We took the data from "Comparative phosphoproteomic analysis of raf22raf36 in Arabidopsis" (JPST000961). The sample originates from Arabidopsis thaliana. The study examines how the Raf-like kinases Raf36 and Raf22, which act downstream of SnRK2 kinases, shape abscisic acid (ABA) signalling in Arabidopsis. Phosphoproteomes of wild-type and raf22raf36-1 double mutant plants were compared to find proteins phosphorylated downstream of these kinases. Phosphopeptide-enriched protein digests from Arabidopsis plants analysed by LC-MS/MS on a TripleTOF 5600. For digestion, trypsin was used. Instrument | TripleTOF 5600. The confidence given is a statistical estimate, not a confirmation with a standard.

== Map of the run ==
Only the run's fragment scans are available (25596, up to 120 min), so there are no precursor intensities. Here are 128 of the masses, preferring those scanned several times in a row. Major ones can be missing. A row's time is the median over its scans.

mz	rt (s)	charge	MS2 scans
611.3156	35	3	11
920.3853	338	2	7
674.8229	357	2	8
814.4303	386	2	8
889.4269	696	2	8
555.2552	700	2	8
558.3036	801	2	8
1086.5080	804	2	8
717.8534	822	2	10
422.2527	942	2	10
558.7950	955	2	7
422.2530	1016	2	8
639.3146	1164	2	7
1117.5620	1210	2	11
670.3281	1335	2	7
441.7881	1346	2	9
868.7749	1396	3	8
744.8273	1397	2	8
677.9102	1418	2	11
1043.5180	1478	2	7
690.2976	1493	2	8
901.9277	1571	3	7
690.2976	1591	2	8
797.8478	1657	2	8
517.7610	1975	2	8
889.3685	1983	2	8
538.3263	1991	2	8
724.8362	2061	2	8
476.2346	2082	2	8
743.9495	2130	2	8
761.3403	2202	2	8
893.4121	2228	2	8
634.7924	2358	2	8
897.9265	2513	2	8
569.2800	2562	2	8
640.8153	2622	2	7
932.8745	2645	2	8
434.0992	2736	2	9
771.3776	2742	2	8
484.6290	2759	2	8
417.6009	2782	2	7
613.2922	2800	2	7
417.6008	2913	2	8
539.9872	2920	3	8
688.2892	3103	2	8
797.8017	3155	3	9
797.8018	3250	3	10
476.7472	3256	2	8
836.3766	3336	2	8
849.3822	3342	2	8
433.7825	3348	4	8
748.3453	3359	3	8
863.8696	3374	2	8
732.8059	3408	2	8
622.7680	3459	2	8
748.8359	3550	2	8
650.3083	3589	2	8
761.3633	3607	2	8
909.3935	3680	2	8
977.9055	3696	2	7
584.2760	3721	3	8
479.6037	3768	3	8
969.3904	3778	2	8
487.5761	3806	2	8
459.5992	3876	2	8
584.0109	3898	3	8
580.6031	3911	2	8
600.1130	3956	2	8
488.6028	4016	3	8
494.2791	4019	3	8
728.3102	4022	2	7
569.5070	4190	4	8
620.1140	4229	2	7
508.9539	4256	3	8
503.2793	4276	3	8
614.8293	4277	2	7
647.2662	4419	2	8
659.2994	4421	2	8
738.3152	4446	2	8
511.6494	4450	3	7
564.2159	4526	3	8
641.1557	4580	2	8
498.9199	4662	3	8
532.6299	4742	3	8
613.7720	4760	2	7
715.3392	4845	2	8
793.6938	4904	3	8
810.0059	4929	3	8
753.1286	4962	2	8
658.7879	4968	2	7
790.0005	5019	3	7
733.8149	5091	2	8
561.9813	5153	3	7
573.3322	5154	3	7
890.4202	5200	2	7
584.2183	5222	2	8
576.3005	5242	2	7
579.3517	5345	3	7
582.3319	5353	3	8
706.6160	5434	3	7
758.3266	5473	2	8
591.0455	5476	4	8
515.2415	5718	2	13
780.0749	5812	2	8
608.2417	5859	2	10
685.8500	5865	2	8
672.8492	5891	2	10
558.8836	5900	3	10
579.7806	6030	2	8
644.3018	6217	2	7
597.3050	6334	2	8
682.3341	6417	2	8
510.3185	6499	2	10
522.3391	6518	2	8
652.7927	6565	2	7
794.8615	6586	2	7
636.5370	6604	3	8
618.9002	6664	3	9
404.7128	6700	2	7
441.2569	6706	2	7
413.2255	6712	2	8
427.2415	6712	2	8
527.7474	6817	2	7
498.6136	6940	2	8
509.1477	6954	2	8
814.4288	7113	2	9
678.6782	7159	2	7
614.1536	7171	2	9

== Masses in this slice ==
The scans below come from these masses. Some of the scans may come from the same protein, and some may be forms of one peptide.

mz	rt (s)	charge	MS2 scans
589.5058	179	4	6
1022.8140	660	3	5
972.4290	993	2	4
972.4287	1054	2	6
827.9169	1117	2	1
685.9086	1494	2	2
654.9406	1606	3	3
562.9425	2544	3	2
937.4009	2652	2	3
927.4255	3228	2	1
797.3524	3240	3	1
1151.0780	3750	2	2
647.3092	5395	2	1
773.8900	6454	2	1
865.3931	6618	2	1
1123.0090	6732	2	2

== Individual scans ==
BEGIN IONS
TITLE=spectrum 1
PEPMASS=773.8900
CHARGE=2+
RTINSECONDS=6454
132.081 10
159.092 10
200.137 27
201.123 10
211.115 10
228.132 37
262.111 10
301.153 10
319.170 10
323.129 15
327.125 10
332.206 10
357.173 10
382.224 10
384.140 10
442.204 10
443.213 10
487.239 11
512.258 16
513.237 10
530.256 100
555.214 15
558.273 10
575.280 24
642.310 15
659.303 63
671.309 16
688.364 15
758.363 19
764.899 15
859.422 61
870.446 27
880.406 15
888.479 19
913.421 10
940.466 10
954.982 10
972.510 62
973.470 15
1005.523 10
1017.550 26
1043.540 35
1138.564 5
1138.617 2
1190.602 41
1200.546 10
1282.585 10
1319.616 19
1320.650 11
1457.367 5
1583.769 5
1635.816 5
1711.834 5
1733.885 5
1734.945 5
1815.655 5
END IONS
Fragment ions: 319.17: y3 +N(+0.98)GK | 530.26: y5 +PN | 659.30: y6 +E | 758.36: y7 +V | 859.42: y8 +T | 972.51: y9 +L | 1043.54: y10 +A | 1190.60: y11 +F | 1319.62: y12 +E | 228.13: b2 +NL | 357.17: b3 +E | 575.28: b5 +FA | 688.36: b6 +L | 888.48: b8 +TV | 1017.55: b9 +E | 301.15: y3-H2O | 513.24: y5-NH3 | 211.12: b2-NH3 | 558.27: b5-NH3 | 870.45: b8-H2O | 200.14: a2 | 764.90: prec-H2O(2+) | 201.12: int TV | 327.13: int PNN(+0.98)
Possible sequences: {"NLEFALTVEPNN(+0.98)GK": 0.85, "NLEFALTVEPN(+0.98)NGK": 0.10}
These differ only in where the modification sits.
Source protein: Hydroxyacylglutathione hydrolase cytoplasmic (GLX2-2, O24496)

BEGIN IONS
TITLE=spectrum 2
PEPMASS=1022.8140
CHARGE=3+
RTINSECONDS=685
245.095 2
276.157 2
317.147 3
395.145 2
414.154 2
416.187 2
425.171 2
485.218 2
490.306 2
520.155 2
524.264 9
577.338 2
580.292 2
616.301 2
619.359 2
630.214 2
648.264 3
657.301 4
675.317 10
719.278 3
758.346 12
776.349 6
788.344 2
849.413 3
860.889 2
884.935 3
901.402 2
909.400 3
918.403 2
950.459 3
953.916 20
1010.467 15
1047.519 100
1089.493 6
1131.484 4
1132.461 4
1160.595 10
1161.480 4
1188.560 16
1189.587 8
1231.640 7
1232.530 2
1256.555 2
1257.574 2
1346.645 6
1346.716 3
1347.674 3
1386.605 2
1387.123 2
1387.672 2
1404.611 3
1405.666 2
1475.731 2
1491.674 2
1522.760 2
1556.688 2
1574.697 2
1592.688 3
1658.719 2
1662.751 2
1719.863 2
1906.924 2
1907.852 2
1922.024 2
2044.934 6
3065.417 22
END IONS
Fragment ions: 276.16: y2 +EK | 490.31: y4 +TL | 849.41: y7 +ETE | 950.46: y8 +T | 1047.52: y9 +P | 524.26: y9(2+) | 1160.60: y10 +L | 1231.64: y11 +A | 616.30: y11(2+) | 1346.65: y12 +D | 1662.75: y15 +STQ | 675.32: b6 | 776.35: b7 +T | 1089.49: b10 +PSE | 1188.56: b11 +V | 1404.61: b13 +SE | 1491.67: b14 +S | 1592.69: b15 +T | 577.34: b6-H3PO4 | 657.30: b6-H2O | 758.35: b7-H2O | 1257.57: b12-H2O | 1386.61: b13-H2O | 1574.70: b15-H2O | 317.15: int STQ
Possible sequences: {"LPS(+79.97)PSLTPSEVSESTQDALPTETETLEK": 0.90, "LPSPS(+79.97)LTPSEVSESTQDALPTETETLEK": 0.10}
These differ only in where the modification sits.
Source protein: Patellin-3 (PATL3, Q56Z59)

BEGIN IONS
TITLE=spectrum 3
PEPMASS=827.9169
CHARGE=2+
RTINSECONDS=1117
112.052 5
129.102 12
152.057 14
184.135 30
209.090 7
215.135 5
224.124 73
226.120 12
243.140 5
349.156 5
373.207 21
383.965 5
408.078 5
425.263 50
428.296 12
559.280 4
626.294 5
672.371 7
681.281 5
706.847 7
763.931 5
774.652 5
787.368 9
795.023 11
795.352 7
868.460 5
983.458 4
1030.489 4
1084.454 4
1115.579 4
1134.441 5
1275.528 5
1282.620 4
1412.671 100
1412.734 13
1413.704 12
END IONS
Fragment ions: 373.21: y3 +PEK | 559.28: y5 +GE | 672.37: y6 +L | 787.37: y7 +D | 1412.67: y13 | 706.85: y13(2+) | 243.14: b2 +NK | 868.46: b8 | 983.46: b9 +D | 1282.62: b12 +LGE | 129.10: y1-H2O | 226.12: b2-NH3
Possible sequences: {"NKPNATIEDLGEPEK": 0.90}
Source protein: PsbP domain-containing protein 6, chloroplastic (PPD6, Q9LXX5)

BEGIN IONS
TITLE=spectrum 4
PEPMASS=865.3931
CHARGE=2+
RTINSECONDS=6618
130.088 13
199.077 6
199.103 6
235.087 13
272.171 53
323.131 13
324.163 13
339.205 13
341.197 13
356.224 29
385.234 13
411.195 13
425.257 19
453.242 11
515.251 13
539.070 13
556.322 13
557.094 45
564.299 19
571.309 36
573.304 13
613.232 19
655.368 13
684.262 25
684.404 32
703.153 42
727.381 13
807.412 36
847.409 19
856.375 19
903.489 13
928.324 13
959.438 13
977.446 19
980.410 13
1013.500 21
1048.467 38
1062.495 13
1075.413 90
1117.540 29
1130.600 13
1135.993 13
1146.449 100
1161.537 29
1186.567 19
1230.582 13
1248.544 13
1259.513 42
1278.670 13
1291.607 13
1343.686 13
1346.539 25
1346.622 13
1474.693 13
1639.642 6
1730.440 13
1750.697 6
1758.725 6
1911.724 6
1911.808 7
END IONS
Fragment ions: 272.17: y2 +PR | 613.23: y5 +SSS(+79.97) | 684.26: y6 +A | 928.32: y8 +ED | 1075.41: y9 +F | 1146.45: y10 +A | 1259.51: y11 +L | 1346.54: y12 +S | 655.37: b8 | 1117.54: b12 | 1291.61: b14 +SS | 341.20: y3-H3PO4 | 515.25: y5-H3PO4 | 977.45: y9-H3PO4 | 1048.47: y10-H3PO4 | 1161.54: y11-H3PO4 | 1248.54: y12-H3PO4 | 453.24: b6-H2O | 1186.57: b13-H2O | 856.38: prec-H2O(2+) | 385.23: int LSLA
Possible sequences: {"VGGGLSLAFEDASSS(+79.97)PR": 0.95}
Source protein: Protein S40-5 (S40-5, Q9SAA7)

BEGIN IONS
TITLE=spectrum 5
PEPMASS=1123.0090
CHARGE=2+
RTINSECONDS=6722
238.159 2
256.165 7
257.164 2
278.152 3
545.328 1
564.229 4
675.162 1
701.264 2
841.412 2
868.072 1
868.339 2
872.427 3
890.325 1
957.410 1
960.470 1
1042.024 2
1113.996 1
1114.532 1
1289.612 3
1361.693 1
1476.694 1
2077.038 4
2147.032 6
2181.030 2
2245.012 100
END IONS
Fragment ions: 545.33: y5 | 841.41: y14(2+) | 701.26: b5 | 1289.61: b10 | 1114.00: prec-H2O(2+) | 2245.01: prec
Possible sequences: {"FDWDHPLHLQPM(+15.99)S(+79.97)PTTVK": 0.60}
Source protein: UDP-glucose 6-dehydrogenase 2 (UGD2, Q9LIA8) (or a close relative), if the peptide is right

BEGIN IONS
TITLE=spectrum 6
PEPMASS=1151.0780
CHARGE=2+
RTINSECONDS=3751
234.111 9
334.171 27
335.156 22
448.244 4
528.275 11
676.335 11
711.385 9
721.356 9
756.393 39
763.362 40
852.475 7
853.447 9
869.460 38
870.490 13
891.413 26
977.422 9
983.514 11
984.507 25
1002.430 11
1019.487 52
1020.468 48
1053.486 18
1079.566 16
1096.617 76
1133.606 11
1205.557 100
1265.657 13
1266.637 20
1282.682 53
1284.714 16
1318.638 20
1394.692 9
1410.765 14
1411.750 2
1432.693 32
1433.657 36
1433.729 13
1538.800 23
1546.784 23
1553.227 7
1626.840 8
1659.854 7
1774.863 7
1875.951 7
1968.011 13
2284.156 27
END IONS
Fragment ions: 234.11: y2 +SQ | 335.16: y3 +T | 448.24: y4 +L | 676.34: y7 +GGN | 763.36: y8 +S | 891.41: y9 +Q | 1019.49: y10 +Q | 1205.56: y11 +W | 1318.64: y12 +L | 1432.69: y13 +N | 528.28: b5 | 756.39: b7 +DI | 869.46: b8 +I | 983.51: b9 +N | 1096.62: b10 +L | 1282.68: b11 +W | 1410.77: b12 +Q | 1538.80: b13 +Q | 1002.43: y10-NH3 | 852.48: b8-NH3 | 1079.57: b10-NH3 | 1265.66: b11-NH3 | 1411.75: b12 iso1
Possible sequences: {"LNQATDIINLWQQSGGNLTSQ": 0.99}
Source protein: Small ribosomal subunit protein cS23z (At1g68590, Q9SX22)

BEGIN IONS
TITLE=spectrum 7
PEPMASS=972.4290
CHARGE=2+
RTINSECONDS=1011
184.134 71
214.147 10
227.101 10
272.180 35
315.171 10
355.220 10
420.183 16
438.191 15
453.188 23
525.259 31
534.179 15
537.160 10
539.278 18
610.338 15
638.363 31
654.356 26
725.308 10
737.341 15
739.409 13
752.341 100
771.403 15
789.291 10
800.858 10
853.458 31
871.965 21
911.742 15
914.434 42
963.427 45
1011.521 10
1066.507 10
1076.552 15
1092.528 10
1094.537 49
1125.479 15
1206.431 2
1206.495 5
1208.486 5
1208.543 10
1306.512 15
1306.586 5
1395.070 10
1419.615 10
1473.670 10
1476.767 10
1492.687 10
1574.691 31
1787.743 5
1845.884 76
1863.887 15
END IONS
Fragment ions: 272.18: y2 +PR | 453.19: y3 +T(+79.97) | 752.34: y6 +PTT | 1306.51: y11 | 1419.62: y12 +I | 525.26: b5 | 638.36: b6 +I | 739.41: b7 +T | 853.46: b8 +N | 1011.52: b10 +SA | 355.22: y3-H3PO4 | 654.36: y6-H3PO4 | 1208.54: y11-H3PO4 | 800.86: y14-H2O(2+) | 1094.54: b11-H3PO4 | 1473.67: b14-H2O | 1574.69: b15-H3PO4 | 963.43: prec-H2O(2+) | 227.10: int PE
Possible sequences: {"VPEAQITNSAT(+79.97)PTTT(+79.97)PR": 0.40, "VPEAQITNS(+79.97)ATPTTT(+79.97)PR": 0.25, "VPEAQIT(+79.97)NSATPTTT(+79.97)PR": 0.25}
These differ only in where the modification sits.
Source protein: SAP domain-containing protein (AXX17_At4g45060, A0A178V0X9)

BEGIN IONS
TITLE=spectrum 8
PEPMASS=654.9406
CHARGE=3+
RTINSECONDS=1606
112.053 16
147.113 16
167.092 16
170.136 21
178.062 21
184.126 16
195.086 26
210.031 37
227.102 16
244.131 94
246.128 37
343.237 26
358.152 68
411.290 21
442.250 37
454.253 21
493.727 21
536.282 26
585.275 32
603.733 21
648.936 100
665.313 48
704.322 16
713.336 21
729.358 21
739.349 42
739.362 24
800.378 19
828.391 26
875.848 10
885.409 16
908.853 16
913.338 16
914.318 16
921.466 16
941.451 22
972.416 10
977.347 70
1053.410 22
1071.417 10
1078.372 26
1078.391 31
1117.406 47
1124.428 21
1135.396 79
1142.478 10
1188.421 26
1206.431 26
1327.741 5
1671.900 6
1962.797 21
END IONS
Fragment ions: 167.09: y3(2+) +SAR | 1071.42: y9 | 1053.41: y9-H2O
Possible sequences: {"LVEGSC(+57.02)PFEGC(+57.02)NYDSAR selected as M+2": 0.55, "VAHFC(+57.02)SM(+15.99)C(+57.02)GPKFC(+57.02)SMK": 0.10, "LVEGSC(+57.02)PFEGC(+57.02)N(+0.98)YDSAR selected as M+1": 0.05}
Source protein: Methionine--tRNA ligase, cytoplasmic (At4g13780, Q9SVN5), if the peptide is right

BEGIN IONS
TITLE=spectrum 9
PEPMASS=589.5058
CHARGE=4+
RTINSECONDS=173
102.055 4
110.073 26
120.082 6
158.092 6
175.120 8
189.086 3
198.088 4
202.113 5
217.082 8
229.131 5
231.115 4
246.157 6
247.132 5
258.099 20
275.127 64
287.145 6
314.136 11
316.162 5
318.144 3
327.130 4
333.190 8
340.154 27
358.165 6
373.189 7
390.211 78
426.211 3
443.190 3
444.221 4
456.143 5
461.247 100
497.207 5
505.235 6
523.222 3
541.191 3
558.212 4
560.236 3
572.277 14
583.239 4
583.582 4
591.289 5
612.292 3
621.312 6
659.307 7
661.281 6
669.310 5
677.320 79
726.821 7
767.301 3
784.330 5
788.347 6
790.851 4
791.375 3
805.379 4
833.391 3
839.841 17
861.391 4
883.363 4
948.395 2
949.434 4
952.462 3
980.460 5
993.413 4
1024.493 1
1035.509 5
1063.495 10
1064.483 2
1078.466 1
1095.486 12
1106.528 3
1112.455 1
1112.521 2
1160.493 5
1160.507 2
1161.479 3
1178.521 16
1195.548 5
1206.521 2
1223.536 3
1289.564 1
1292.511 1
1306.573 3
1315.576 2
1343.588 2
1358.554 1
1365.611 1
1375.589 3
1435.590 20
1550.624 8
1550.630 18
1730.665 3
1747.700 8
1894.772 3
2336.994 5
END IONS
Fragment ions: 175.12: y1 +R | 246.16: y2 +A | 333.19: y3 +S | 390.21: y4 +G | 461.25: y5 +A | 677.32: y7 +SE | 805.38: y8 +Q | 1178.52: y12 | 833.39: y16(2+) | 275.13: b2 +HH | 456.14: b3 +T(+79.97) | 993.41: b7 | 497.21: b7(2+) | 661.28: b11(2+) | 1435.59: b12 +N | 1550.62: b13 +D | 839.84: b14(2+) +Q | 560.24: b14(3+) | 883.36: b15(2+) +S | 1894.77: b16 +E | 158.09: y1-NH3 | 229.13: y2-NH3 | 316.16: y3-NH3 | 373.19: y4-NH3 | 444.22: y5-NH3 | 572.28: y6-H2O | 659.31: y7-H2O | 788.35: y8-NH3 | 1161.48: y12-NH3 | 358.17: b3-H3PO4 | 505.24: b4-H3PO4 | 1160.49: b9-NH3 | 612.29: b11-H3PO4(2+) | 669.31: b12-H3PO4(2+) | 726.82: b13-H3PO4(2+) | 767.30: b13-NH3(2+) | 790.85: b14-H3PO4(2+) | 1747.70: b15-H2O | 247.13: a2 | 189.09: int SE-CO | 217.08: int SE | 443.19: int PSSGN | 558.21: int PSSGND | 102.06: imm(E) | 110.07: imm(H) | 120.08: imm(F)
Possible sequences: {"HHT(+79.97)FSFRPSSGNDQSEAGSAR": 0.60, "HHTFS(+79.97)FRPSSGNDQSEAGSAR": 0.25}
These differ only in where the modification sits.
Source protein: Dormancy-associated protein homolog 3 (At1g56220, Q8LD26)

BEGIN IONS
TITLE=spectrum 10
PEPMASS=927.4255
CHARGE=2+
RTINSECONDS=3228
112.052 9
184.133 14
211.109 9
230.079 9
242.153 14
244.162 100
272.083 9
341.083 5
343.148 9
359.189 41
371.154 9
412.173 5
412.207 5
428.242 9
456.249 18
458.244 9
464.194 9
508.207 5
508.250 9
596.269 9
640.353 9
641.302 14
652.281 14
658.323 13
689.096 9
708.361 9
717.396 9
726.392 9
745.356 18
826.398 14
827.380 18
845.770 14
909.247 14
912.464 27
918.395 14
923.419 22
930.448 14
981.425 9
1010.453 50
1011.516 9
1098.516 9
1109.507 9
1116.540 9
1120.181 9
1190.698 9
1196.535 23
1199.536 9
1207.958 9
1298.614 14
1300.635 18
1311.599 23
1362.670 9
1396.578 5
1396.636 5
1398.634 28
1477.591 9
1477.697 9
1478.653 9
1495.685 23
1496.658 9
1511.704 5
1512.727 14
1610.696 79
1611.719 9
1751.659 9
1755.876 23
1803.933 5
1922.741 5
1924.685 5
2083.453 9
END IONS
Fragment ions: 244.16: y2 +PK | 359.19: y3 +D | 458.24: y4 +V | 923.42: y8 | 1010.45: y9 +S | 1109.51: y10 +V | 1196.54: y11 +S | 1311.60: y12 +D | 1398.63: y13 +S | 1511.70: y14 +L | 343.15: b3 +LDN | 456.25: b4 +L | 658.32: b6 +SD | 745.36: b7 +S | 1116.54: b11 | 1396.58: b13 +T(+79.97)V | 1495.69: b14 +V | 1610.70: b15 +D | 640.35: y6-H3PO4 | 912.46: y9-H3PO4 | 1011.52: y10-H3PO4 | 1300.64: y13-H3PO4 | 211.11: b2-H2O | 641.30: b6-NH3 | 826.40: b8-H2O | 827.38: b8-NH3 | 1098.52: b11-H2O | 1199.54: b12-H3PO4 | 1298.61: b13-H3PO4 | 1477.70: b14-H2O | 1478.65: b14-NH3 | 1512.73: b15-H3PO4 | 918.40: prec-H2O(2+) | 230.08: int DN | 1611.72: b15 iso1
Possible sequences: {"LDNLSDSVSGQT(+79.97)VVDPK": 0.98}
Source protein: Protein STABILIZED1 (STA1, Q9ZT71)

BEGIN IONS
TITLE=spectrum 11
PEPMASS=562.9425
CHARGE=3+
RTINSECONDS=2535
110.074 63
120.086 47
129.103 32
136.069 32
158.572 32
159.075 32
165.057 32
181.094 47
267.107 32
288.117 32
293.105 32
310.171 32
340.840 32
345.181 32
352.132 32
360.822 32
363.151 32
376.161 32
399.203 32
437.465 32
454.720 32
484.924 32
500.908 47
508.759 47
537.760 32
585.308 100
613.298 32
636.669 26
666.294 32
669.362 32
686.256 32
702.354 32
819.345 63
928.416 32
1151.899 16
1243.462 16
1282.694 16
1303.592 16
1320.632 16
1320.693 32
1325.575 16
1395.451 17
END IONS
Fragment ions: none
Possible sequences: no confident match

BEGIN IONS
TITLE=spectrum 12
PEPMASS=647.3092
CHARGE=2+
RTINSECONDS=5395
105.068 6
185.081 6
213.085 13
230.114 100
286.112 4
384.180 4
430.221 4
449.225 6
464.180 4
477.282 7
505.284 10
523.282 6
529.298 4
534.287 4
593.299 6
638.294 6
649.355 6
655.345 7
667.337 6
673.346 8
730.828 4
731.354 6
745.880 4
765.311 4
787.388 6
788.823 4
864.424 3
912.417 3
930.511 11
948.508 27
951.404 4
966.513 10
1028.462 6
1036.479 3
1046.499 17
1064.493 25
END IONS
Fragment ions: 230.11: y2 +PN | 430.22: y4 +SL | 529.30: y5 +V | 673.35: y7 +GS | 1036.48: y10 +S(+79.97)PV | 765.31: b8 | 951.40: b10 +VS | 1064.49: b11 +L | 213.09: y2-NH3 | 655.35: y7-H2O | 523.28: b6-H3PO4 | 667.34: b8-H3PO4 | 966.51: b11-H3PO4 | 1046.50: b11-H2O | 638.29: prec-H2O(2+)
Possible sequences: {"GVTS(+79.97)PVGSVSLPN": 0.90, "GVT(+79.97)SPVGSVSLPN": 0.05}
These differ only in where the modification sits.
Source protein: Protein CLMP1 (CLMP1, O48802)

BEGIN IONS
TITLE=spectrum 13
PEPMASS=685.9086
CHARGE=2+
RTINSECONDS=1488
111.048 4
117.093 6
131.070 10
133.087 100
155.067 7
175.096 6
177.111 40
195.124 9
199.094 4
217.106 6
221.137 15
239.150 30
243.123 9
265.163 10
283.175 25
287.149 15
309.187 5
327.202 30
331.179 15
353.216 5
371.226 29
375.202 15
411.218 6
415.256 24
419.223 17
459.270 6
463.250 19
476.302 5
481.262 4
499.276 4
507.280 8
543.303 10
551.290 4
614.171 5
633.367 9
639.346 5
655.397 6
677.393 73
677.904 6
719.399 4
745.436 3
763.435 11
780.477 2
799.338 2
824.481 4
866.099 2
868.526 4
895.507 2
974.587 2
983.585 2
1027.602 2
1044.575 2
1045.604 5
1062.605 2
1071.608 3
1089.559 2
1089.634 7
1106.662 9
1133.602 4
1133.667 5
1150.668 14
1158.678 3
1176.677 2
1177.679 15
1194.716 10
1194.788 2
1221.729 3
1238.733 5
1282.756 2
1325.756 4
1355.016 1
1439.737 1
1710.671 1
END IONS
Fragment ions: none
Possible sequences: no reliable match

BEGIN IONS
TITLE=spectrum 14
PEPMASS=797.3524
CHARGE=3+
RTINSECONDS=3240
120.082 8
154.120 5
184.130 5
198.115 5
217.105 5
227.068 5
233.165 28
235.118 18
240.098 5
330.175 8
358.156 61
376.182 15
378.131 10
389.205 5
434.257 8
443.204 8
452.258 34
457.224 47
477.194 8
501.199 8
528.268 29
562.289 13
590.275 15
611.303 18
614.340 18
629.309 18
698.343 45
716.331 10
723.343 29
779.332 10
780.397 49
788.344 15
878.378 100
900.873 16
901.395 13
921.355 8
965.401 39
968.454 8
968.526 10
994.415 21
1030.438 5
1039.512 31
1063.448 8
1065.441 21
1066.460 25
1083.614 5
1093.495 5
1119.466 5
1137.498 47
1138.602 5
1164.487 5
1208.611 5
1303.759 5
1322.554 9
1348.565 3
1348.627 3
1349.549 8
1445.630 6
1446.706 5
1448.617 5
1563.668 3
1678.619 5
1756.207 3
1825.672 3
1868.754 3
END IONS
Fragment ions: 452.26: y4 | 1093.50: y9 | 1348.63: y12 +PAS | 723.34: y13(2+) +P | 900.87: y16(2+) +STS(+79.97) | 1065.44: y19(2+) +DDV | 376.18: b3 +LFD | 590.28: b5 +DV | 233.17: a2 | 562.29: a5 | 378.13: int FDD | 477.19: int FDDV | 120.08: imm(F)
Possible sequences: {"LFDDVSTS(+79.97)PPASYHEPDPHAK": 0.65, "LFDDVS(+79.97)TSPPASYHEPDPHAK": 0.15, "LFDDVST(+79.97)SPPASYHEPDPHAK": 0.10}
These differ only in where the modification sits.
Source protein: Regulator of Vps4 activity in the MVB pathway protein (ISTL5, F4ITF9)

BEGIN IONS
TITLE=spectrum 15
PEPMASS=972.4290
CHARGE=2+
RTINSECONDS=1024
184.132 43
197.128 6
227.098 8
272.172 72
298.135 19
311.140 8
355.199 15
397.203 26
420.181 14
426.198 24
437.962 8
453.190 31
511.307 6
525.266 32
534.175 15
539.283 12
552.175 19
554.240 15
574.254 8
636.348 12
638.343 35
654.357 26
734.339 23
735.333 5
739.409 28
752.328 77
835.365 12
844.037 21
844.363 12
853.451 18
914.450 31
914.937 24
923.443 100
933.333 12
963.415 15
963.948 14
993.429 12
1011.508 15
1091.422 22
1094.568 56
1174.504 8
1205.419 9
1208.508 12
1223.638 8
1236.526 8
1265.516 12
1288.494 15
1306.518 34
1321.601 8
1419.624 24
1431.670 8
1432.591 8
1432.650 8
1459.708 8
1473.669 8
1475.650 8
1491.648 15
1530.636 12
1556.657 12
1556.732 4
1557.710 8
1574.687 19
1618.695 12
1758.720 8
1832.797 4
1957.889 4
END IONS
Fragment ions: 272.17: y2 +PR | 453.19: y3 +T(+79.97) | 554.24: y4 +T | 752.33: y6 +PT | 933.33: y7 +T(+79.97) | 1091.42: y9 +SA | 1205.42: y10 +N | 1306.52: y11 +T | 1419.62: y12 +I | 1618.70: y14 +AQ | 197.13: b2 +VP | 397.20: b4 +EA | 525.27: b5 +Q | 638.34: b6 +I | 739.41: b7 +T | 853.45: b8 +N | 1011.51: b10 +SA | 1491.65: b14 | 355.20: y3-H3PO4 | 654.36: y6-H3PO4 | 734.34: y6-H2O | 735.33: y6-NH3 | 835.37: y7-H3PO4 | 993.43: y9-H3PO4 | 1208.51: y11-H3PO4 | 1288.49: y11-H2O | 1321.60: y12-H3PO4 | 1530.64: y13-NH3 | 1094.57: b11-H3PO4 | 1174.50: b11-H2O | 1473.67: b14-H2O | 1574.69: b15-H3PO4 | 923.44: prec-H3PO4(2+) | 963.42: prec-H2O(2+) | 963.95: prec-NH3(2+) | 227.10: int PE | 298.14: int PEA | 426.20: int PEAQ | 539.28: int PEAQI
Possible sequences: {"VPEAQITNSAT(+79.97)PTTT(+79.97)PR": 0.95}
Source protein: SAP domain-containing protein (AXX17_At4g45060, A0A178V0X9)

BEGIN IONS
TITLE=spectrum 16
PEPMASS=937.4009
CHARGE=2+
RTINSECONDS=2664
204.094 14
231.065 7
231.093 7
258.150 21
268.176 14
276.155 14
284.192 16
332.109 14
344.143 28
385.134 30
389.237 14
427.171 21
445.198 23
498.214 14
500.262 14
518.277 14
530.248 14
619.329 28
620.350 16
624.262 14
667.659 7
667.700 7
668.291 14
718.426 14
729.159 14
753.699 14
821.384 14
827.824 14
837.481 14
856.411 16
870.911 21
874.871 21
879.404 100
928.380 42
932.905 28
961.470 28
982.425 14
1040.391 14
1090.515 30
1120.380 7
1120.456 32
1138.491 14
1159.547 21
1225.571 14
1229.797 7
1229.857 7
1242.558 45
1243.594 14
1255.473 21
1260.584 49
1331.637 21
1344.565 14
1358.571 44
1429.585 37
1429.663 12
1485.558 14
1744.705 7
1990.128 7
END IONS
Fragment ions: 276.16: y2 +EK | 389.24: y3 +I | 518.28: y4 +E | 619.33: y5 +T | 961.47: y8 +NEV | 1090.52: y9 +E | 1358.57: y11 +TS(+79.97) | 1429.59: y12 +A | 344.14: b3 +IDD | 445.20: b4 +T | 1255.47: b11 | 1485.56: b13 +TE | 258.15: y2-H2O | 500.26: y4-H2O | 1159.55: y10-H3PO4 | 1260.58: y11-H3PO4 | 1331.64: y12-H3PO4 | 427.17: b4-H2O | 498.21: b5-H2O | 928.38: prec-H2O(2+) | 231.09: int TE | 332.11: int DDT
Possible sequences: {"IDDTATS(+79.97)ENEVTEIEK": 0.95}
Source protein: HEAT repeat-containing protein (ESP4, Q9M033)

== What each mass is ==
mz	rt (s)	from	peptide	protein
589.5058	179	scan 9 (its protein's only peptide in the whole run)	HHT(+79.97)FSFRPSSGNDQSEAGSAR (site uncertain)	At1g56220 (rests on one peptide)
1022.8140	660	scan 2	LPS(+79.97)PSLTPSEVSESTQDALPTETETLEK (site uncertain)	PATL3
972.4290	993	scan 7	VPEAQITNSAT(+79.97)PTTT(+79.97)PR (site uncertain)	SAP domain-containing protein (A0A178V0X9)
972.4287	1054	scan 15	VPEAQITNSAT(+79.97)PTTT(+79.97)PR	SAP domain-containing protein (A0A178V0X9)
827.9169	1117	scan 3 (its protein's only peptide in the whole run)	NKPNATIEDLGEPEK	PPD6 (rests on one peptide)
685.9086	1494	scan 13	unknown	-
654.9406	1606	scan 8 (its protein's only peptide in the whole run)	LVEGSC(+57.02)PFEGC(+57.02)NYDSAR selected as M+2 (uncertain)	At4g13780, if the peptide is right (rests on one peptide)
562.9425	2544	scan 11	unknown	-
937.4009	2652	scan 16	IDDTATS(+79.97)ENEVTEIEK	ESP4
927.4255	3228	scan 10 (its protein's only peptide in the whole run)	LDNLSDSVSGQT(+79.97)VVDPK	STA1 (rests on one peptide)
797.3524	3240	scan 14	LFDDVSTS(+79.97)PPASYHEPDPHAK (site uncertain)	ISTL5
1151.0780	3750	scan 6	LNQATDIINLWQQSGGNLTSQ	At1g68590
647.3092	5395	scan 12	GVTS(+79.97)PVGSVSLPN (site uncertain)	CLMP1
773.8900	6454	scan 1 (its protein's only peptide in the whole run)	NLEFALTVEPNN(+0.98)GK (site uncertain)	GLX2-2 (rests on one peptide)
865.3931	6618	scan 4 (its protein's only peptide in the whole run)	VGGGLSLAFEDASSS(+79.97)PR	S40-5 (rests on one peptide)
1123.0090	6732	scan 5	FDWDHPLHLQPM(+15.99)S(+79.97)PTTVK (uncertain)	UGD2 (or a close relative), if the peptide is right